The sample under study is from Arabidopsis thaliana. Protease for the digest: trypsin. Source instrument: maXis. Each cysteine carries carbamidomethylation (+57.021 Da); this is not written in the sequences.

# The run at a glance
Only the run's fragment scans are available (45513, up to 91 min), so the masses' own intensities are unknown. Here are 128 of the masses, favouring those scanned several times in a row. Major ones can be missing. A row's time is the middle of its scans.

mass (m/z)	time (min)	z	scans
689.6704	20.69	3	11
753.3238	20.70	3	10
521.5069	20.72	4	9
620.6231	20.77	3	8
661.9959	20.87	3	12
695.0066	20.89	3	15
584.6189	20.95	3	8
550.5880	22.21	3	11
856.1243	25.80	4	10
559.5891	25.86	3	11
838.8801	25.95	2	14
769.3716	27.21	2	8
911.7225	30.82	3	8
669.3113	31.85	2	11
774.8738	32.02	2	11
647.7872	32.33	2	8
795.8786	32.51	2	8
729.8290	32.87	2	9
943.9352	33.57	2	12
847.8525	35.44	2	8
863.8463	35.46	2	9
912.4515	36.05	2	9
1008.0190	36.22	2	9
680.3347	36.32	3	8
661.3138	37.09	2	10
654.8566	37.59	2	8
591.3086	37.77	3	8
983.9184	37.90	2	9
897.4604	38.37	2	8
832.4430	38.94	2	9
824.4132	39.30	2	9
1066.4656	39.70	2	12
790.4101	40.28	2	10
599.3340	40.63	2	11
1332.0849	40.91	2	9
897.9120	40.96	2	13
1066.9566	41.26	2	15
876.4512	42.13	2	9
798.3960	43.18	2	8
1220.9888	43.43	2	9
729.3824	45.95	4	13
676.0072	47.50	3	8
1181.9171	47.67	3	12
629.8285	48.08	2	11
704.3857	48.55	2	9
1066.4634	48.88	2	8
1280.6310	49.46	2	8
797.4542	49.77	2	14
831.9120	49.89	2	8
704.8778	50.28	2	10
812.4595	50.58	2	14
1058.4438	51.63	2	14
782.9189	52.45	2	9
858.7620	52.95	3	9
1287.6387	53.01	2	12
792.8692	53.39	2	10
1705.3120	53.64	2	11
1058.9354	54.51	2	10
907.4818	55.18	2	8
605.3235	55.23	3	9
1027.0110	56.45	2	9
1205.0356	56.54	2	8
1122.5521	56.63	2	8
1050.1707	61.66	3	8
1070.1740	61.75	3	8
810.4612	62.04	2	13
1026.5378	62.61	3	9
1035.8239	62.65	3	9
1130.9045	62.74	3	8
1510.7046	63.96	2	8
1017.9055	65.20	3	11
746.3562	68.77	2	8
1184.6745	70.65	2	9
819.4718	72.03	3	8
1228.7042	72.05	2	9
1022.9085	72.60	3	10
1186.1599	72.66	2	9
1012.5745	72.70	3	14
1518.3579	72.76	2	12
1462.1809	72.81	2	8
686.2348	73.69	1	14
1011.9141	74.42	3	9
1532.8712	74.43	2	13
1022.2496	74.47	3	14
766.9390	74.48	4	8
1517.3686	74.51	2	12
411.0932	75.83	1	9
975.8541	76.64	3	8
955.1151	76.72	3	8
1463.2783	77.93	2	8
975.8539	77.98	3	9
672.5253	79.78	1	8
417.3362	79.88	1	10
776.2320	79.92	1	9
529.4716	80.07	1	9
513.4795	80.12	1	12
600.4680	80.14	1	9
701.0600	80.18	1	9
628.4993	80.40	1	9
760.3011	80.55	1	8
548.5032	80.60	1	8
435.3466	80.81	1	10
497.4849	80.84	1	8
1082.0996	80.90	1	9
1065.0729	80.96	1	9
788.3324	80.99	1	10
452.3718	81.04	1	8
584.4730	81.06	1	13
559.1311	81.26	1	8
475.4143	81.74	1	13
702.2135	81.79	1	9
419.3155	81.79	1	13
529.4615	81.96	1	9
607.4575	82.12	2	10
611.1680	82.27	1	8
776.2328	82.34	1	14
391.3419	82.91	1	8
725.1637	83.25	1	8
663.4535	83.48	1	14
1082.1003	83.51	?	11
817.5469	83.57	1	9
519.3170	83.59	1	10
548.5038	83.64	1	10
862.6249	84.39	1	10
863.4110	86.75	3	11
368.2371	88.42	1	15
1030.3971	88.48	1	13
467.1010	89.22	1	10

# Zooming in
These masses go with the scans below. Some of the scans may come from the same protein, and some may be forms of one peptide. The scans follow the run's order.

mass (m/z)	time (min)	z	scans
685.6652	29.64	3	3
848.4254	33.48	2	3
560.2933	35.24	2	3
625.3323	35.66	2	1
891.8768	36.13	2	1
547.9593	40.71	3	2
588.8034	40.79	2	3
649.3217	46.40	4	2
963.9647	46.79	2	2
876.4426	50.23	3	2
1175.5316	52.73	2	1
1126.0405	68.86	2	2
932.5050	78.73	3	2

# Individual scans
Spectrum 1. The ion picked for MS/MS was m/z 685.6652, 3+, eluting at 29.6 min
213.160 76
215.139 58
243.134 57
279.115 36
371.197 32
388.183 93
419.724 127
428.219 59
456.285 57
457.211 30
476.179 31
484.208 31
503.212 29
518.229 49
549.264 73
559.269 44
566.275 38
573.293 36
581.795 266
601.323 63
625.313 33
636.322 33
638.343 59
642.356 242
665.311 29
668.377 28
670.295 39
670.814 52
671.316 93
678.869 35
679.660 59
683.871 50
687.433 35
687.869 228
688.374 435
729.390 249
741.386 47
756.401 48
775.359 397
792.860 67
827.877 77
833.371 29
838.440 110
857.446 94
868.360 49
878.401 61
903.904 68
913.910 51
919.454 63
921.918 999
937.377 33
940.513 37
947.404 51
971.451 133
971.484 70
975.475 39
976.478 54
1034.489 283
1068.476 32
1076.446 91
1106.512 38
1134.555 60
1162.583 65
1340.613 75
Candidate sequences:
#1 IVSTAENPHMSIPETESGR (secure, 99%)
Annotation: 213.160 b2; 388.183 y7^2; 549.264 y5; 566.275 internal PHMSI; 601.323 b6; 670.814 y12^2; 679.660 precursor-H2O^3; 775.359 y7; 827.877 y15^2; 878.401 y16^2; 921.918 y17^2; 971.451 y18^2; 975.475 y9; 1106.512 y10; 1340.613 y12

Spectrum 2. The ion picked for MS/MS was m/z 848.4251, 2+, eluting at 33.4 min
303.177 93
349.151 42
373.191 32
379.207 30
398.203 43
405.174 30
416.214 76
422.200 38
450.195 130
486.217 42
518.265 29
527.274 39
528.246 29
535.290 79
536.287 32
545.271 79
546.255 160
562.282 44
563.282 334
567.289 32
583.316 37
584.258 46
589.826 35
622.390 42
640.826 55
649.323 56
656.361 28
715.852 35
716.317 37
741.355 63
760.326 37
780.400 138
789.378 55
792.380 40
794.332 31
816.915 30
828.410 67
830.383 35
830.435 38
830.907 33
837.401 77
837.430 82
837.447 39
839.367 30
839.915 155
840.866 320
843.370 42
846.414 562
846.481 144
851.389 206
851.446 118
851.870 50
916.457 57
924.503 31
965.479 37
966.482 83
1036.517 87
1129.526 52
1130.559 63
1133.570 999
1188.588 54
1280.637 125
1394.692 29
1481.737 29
Candidate sequences:
#1 ITSNFPANASYNIQR (secure, 99%)
Annotation: 303.177 y2; 349.151 internal SNF; 398.203 b4-H2O; 416.214 b4; 450.195 internal TSNF; 535.290 a5; 545.271 b5-H2O; 546.255 b5-NH3; 563.282 b5; 567.289 y10^2; 640.826 y11^2; 741.355 y13^2; 780.400 y6; 839.915 precursor-NH3^2; 916.457 b9; 965.479 y8; 1036.517 y9; 1133.570 y10; 1280.637 y11; 1394.692 y12

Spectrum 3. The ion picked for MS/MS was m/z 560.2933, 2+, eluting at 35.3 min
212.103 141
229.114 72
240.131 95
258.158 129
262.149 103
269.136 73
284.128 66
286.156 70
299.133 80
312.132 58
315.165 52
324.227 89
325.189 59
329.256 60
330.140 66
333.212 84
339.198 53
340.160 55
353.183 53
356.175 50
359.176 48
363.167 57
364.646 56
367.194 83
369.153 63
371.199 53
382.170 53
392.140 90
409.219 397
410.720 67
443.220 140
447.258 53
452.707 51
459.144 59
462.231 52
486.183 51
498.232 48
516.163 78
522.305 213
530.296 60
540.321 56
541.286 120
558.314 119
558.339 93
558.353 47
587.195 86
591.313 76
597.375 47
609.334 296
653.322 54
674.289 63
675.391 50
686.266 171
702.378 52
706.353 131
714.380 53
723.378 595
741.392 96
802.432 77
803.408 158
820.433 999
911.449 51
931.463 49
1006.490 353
Candidate sequences:
#1 LGEPNSLFSR (secure, 99%)
Annotation: 212.103 internal PN; 262.149 y2; 299.133 internal PNS; 315.165 internal NSL; 353.183 y6-H2O^2; 409.219 y3; 410.720 y7^2; 462.231 internal NSLF; 522.305 y4; 609.334 y5; 706.353 y6-NH3; 723.378 y6; 802.432 y7-H2O; 803.408 y7-NH3; 820.433 y7; 931.463 y8-H2O; 1006.490 y9

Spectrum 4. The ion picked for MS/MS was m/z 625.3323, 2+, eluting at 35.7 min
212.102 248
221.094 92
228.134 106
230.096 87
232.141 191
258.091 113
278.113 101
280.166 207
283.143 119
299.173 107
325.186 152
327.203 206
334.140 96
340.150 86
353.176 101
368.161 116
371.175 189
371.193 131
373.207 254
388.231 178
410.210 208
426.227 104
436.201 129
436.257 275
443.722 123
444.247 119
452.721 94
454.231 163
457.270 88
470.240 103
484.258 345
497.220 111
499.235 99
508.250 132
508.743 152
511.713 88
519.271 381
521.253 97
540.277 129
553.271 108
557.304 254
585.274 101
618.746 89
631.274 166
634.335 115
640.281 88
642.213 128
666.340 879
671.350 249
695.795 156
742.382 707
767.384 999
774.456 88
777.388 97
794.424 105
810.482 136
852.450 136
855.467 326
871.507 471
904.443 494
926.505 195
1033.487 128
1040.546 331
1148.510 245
Candidate sequences:
#1 GYGTPCLLVAAK (probable, 90%)
Annotation: 221.094 b2; 278.113 b3; 436.257 y8^2; 774.456 y7; 871.507 y8
Probable second peptide in the scan: GSPNIEMDEHTFMVNR, charge 3, m/z 626.28; its peaks: 388.231 y3; 519.271 y4; 666.340 y5; 767.384 y6; 904.443 y7; 1033.487 y8; 1148.510 y9

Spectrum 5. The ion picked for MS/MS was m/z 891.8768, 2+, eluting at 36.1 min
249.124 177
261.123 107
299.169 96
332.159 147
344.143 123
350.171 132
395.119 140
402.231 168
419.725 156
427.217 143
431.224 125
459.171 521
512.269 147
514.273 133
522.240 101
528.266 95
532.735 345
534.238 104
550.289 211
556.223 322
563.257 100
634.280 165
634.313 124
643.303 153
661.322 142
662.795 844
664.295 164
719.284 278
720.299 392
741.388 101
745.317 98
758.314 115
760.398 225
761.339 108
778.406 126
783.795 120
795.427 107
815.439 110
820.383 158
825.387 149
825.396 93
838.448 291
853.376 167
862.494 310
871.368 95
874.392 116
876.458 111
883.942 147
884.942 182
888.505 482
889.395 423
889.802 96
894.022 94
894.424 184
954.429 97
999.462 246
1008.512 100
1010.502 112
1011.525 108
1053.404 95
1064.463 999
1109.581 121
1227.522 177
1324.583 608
Candidate sequences:
#1 DDLDPYPM[Oxidation]SVQESDR (probable, 90%)
Annotation: 344.143 b3; 459.171 b4; 532.735 y9^2; 556.223 b5; 634.280 y5; 662.795 y11^2; 719.284 b6; 720.299 y12^2; 820.383 y7; 1064.463 y9; 1227.522 y10; 1324.583 y11

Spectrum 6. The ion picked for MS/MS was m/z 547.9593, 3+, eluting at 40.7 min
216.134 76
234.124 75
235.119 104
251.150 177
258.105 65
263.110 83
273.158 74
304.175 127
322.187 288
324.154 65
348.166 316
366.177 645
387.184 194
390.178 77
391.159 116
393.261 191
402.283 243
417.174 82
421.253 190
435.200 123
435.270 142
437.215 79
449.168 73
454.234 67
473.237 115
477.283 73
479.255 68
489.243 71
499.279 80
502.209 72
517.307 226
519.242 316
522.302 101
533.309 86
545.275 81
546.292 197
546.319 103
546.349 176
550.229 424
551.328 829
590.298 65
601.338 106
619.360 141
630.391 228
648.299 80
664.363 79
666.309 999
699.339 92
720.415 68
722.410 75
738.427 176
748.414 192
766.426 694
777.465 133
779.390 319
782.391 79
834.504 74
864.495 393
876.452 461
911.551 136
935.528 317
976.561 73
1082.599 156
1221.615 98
Candidate sequences:
#1 AVLHPTFPLFDQEK (probable, 90%)
Annotation: 387.184 y3-NH3; 391.159 internal FDQ; 393.261 a4; 421.253 b4; 473.237 internal PLFD; 502.209 y4-NH3; 519.242 y4; 601.338 b6-H2O; 619.360 b6; 648.299 y5-H2O; 666.309 y5; 738.427 a7; 748.414 b7-H2O; 766.426 b7; 779.390 y6; 876.452 y7; 976.561 b9; 1221.615 y10
Probable second peptide in the scan: SLNNQFASFIDKVR, charge 3, m/z 546.96; its peaks: 402.283 y3; 517.307 y4; 630.391 y5; 777.465 y6; 864.495 y7; 935.528 y8; 1082.599 y9

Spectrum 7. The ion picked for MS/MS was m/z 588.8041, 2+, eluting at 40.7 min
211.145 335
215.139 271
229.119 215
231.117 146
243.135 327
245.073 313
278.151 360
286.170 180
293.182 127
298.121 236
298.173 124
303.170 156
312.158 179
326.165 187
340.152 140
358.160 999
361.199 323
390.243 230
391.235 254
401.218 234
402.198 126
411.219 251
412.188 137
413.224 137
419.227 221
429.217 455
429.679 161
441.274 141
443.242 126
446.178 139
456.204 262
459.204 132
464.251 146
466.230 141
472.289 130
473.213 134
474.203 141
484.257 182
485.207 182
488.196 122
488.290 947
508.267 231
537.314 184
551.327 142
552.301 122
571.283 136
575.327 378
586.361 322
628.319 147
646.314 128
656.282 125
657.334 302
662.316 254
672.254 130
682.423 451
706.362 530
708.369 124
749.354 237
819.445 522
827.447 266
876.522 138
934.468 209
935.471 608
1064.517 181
Candidate sequences:
#1 LEDIMSPIMK (secure, 99%)
Annotation: 215.139 a2; 243.135 b2; 278.151 y2; 298.173 internal SPI; 340.152 b3-H2O; 358.160 b3; 391.235 y3; 401.218 y7-H2O^2; 429.217 internal IMSP; 488.290 y4; 575.327 y5; 706.362 y6; 819.445 y7; 934.468 y8

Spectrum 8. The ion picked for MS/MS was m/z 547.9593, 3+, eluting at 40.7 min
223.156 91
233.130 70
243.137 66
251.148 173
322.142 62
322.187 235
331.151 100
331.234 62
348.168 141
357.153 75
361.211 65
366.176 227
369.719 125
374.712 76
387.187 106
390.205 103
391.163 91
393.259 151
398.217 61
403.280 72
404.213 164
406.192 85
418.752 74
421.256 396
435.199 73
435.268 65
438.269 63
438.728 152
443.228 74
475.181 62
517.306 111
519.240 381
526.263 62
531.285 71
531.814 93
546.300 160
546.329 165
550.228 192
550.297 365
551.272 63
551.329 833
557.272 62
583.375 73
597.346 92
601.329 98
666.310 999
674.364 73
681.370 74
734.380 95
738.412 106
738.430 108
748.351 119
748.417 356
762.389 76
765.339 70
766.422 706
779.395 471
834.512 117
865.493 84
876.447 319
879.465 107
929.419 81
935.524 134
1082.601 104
The same precursor as scan 6 and at about the same time. Recurring here: that scan's b4, b7, y4, y5, y6 and y7.
Candidate sequences:
#1 AVLHPTFPLFDQEK (probable, 90%)
Annotation: 223.156 internal LH-CO; 251.148 internal LH; 374.712 b7-H2O^2; 387.187 y3-NH3; 390.205 y6^2; 391.163 internal FDQ; 393.259 a4; 404.213 y3; 421.256 b4; 438.728 y7^2; 443.228 internal PTFP; 519.240 y4; 666.310 y5; 738.430 a7; 748.417 b7-H2O; 766.422 b7; 779.395 y6; 876.447 y7

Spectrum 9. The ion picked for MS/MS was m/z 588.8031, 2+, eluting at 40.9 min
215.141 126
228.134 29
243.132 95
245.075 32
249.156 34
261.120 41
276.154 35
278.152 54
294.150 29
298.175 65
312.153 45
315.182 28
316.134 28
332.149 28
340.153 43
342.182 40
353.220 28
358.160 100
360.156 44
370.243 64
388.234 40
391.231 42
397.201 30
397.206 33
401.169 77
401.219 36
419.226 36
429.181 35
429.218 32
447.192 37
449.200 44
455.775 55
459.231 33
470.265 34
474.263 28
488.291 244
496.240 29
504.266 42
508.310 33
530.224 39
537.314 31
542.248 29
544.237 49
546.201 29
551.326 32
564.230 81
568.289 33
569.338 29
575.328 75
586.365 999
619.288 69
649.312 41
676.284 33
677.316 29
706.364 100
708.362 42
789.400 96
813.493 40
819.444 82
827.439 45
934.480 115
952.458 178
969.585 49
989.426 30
Same precursor as scan 7 and at about the same time. The peaks in common include scan 7's b3, y2, y3, y4, y5, y6, y7 and y8.
Candidate sequences:
#1 LEDIMSPIMK (secure, 99%)
Annotation: 215.141 a2; 243.132 b2; 278.152 y2; 298.175 internal SPI; 316.134 internal MSP; 340.153 b3-H2O; 342.182 internal PIM; 358.160 b3; 360.156 internal DIM; 391.231 y3; 401.219 y7-H2O^2; 429.218 internal IMSP; 447.192 internal DIMS; 459.231 y8-NH3^2; 488.291 y4; 575.328 y5; 706.364 y6; 819.444 y7; 934.480 y8

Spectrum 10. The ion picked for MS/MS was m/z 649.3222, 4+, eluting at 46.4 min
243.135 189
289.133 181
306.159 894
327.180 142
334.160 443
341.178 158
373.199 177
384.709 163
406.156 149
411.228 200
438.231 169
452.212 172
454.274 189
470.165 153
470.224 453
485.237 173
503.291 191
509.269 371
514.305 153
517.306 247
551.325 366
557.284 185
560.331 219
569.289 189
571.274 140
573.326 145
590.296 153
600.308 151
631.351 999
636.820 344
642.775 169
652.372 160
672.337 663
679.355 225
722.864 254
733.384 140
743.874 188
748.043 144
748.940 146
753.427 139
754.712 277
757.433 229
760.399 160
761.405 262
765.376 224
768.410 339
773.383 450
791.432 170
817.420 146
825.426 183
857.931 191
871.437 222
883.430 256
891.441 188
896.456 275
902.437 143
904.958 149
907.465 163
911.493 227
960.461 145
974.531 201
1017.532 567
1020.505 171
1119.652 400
Candidate sequences:
#1 FWPDKEVFTTAIEFDHNTIAGR (secure, 99%)
Annotation: 306.159 a2; 334.160 b2; 384.709 y7^2; 470.224 internal PDKE; 517.306 y5; 569.289 internal PDKEV; 571.274 y10-H2O^2; 631.351 y6; 636.820 y11^2; 672.337 y12^2; 722.864 y13^2; 768.410 y7; 773.383 y14^2; 883.430 y8; 896.456 y16^2; 902.437 b7

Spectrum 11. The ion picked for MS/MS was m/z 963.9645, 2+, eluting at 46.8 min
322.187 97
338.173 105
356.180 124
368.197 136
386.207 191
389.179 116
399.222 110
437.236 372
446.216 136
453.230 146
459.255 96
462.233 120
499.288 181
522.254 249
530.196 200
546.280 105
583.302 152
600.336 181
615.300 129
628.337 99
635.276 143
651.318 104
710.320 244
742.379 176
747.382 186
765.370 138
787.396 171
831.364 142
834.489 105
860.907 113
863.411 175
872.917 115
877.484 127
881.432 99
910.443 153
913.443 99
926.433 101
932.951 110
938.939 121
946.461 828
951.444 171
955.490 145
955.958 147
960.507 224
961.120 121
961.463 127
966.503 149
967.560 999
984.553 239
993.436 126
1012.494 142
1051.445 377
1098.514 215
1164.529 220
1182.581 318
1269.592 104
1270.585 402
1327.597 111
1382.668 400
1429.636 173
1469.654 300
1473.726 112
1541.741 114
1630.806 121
Candidate sequences:
#1 SLANLTYIGYGHDPASTF (secure, 99%)
Annotation: 368.197 b4-H2O; 386.207 b4; 499.288 b5; 522.254 y5; 583.302 b6-NH3; 600.336 b6; 787.396 b15^2; 831.364 y8; 872.917 b17-NH3^2; 881.432 b17^2; 1051.445 y10; 1164.529 y11; 1327.597 y12; 1541.741 y14

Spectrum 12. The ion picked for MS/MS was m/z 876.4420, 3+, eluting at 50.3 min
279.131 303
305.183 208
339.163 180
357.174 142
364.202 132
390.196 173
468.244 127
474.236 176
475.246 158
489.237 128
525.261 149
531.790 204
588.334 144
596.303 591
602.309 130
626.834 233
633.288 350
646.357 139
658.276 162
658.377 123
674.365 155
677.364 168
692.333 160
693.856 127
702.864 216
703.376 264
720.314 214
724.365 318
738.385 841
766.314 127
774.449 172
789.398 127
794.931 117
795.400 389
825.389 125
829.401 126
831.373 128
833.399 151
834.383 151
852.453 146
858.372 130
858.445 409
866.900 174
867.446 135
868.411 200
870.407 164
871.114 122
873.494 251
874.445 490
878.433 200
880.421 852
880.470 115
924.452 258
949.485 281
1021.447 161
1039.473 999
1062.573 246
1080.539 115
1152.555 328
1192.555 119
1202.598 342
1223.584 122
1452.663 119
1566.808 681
Candidate sequences:
#1 GLHHLVYEILDNAIDEAQAGYASK (secure, 99%)
Annotation: 305.183 y3; 468.244 y4; 475.246 b8^2; 525.261 y5; 531.790 b9^2; 588.334 b10^2; 596.303 y6; 693.856 b12-H2O^2; 702.864 b12^2; 724.365 y7; 738.385 b13^2; 794.931 b14^2; 795.400 y8; 852.453 b15^2; 924.452 y9; 949.485 b8; 1021.447 y10-H2O; 1039.473 y10; 1062.573 b9; 1080.539 b20^2; 1152.555 y11; 1223.584 y12; 1452.663 y14

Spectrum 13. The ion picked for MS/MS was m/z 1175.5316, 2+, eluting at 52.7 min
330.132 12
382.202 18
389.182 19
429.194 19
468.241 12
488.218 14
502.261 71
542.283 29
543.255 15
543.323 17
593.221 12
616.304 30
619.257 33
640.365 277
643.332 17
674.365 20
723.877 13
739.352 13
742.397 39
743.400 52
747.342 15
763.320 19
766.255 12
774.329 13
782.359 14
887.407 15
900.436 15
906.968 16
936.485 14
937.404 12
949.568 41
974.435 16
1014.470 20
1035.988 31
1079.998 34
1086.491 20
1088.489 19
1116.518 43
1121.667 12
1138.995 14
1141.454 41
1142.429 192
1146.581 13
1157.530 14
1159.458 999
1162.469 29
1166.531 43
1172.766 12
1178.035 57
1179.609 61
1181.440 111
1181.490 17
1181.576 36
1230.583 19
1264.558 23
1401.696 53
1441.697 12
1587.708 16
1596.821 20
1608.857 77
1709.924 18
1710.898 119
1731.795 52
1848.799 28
Candidate sequences:
#1 GLGEMMPEQLWETTMNPETR (probable, 90%)
Annotation: 488.218 b5; 502.261 y4; 616.304 y5; 619.257 b6; 747.342 y6; 1086.491 b10; 1166.531 precursor-H2O^2; 1264.558 y10; 1731.795 y14; 1848.799 b16
Probable second peptide in the scan: DVDVIVTPTTGMTAPVIPPDALK, charge 2, m/z 1175.63; its peaks: 429.194 b4; 542.283 b5; 640.365 y6; 742.397 b7; 949.568 y9; 1401.696 b14; 1608.857 y16; 1710.898 b17

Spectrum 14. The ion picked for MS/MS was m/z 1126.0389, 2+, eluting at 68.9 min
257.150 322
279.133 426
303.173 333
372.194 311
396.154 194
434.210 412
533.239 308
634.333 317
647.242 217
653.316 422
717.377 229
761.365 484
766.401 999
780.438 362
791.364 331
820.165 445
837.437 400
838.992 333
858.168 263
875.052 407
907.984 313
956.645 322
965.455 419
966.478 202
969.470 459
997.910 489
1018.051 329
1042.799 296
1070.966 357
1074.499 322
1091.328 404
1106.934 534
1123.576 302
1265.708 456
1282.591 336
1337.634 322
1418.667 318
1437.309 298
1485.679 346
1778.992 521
Candidate sequences:
#1 [Gln->pyro-Glu]-QLVVDDIAEANMTFSSLMGAR (probable, 90%)
Annotation: 303.173 y3; 434.210 y4; 634.333 y6; 653.316 b6; 766.401 b7; 791.364 y15-NH3^2; 837.437 b8; 966.478 b9; 969.470 y9; 1282.591 b12; 1485.679 y14

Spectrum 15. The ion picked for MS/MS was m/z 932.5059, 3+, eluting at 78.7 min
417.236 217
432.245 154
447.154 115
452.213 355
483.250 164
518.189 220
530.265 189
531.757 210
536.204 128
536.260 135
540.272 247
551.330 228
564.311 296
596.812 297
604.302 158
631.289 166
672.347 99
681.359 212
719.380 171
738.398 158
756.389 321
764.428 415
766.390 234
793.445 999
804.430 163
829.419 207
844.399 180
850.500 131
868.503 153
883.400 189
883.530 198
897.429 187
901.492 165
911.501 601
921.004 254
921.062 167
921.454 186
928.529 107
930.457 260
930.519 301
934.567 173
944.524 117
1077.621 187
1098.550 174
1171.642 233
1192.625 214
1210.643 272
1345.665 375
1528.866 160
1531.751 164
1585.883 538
Candidate sequences:
#1 QPDGVTDLGLTLPGFLFLFSLFIER (probable, 90%)
Annotation: 564.311 y4; 764.428 y6; 793.445 y13^2; 883.400 b9; 911.501 y7; 1171.642 y9; 1192.625 b12-H2O; 1210.643 b12; 1585.883 y13

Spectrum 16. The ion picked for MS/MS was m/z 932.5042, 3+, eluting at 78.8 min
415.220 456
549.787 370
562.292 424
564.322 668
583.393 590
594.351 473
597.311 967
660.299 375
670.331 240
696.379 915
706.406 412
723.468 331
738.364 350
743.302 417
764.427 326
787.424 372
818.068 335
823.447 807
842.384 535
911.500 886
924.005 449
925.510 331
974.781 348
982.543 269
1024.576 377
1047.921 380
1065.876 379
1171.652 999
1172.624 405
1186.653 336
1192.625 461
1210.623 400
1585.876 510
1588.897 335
Same precursor as scan 15 and at about the same time. Shared peaks include scan 15's b12, y4, y6, y7, y9 and y13.
Candidate sequences:
#1 QPDGVTDLGLTLPGFLFLFSLFIER (probable, 90%)
Annotation: 564.322 y4; 764.427 y6; 911.500 y7; 1024.576 y8; 1171.652 y9; 1192.625 b12-H2O; 1210.623 b12; 1585.876 y13

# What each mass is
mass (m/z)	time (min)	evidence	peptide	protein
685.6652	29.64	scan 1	IVSTAENPHMSIPETESGR	MIRO2
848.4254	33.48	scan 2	ITSNFPANASYNIQR	GYRBM
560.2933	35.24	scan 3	LGEPNSLFSR	MIRO2
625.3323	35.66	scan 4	GYGTPCLLVAAK	MIRO2
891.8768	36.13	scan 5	DDLDPYPM[Oxidation]SVQESDR	MIRO2
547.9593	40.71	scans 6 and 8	AVLHPTFPLFDQEK	MIRO2
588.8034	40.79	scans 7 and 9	LEDIMSPIMK	MIRO2
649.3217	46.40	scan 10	FWPDKEVFTTAIEFDHNTIAGR	GYRBM
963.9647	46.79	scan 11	SLANLTYIGYGHDPASTF	MIRO2
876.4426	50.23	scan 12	GLHHLVYEILDNAIDEAQAGYASK	GYRBM
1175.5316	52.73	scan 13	GLGEMMPEQLWETTMNPETR	GYRBM
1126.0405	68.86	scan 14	[Gln->pyro-Glu]-QLVVDDIAEANMTFSSLMGAR	GYRBM
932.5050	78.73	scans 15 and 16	QPDGVTDLGLTLPGFLFLFSLFIER	MIRO2

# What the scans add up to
- Scans 1, 3, 4, 5, 6, 7, 8, 9, 11, 15 and 16: 8 peptides of Mitochondrial Rho GTPase 2 (MIRO2, F4J0W4). These scans cover residues 138-147, 176-189, 248-272, 389-406, 533-559 and 576-604 of its 643 residues.
- Scans 2, 10, 12, 13 and 14: 5 peptides of DNA gyrase subunit B, mitochondrial (GYRBM, Q94BZ7). These scans cover residues 120-143, 260-281, 650-664, 667-686 and 690-710 of its 732 residues.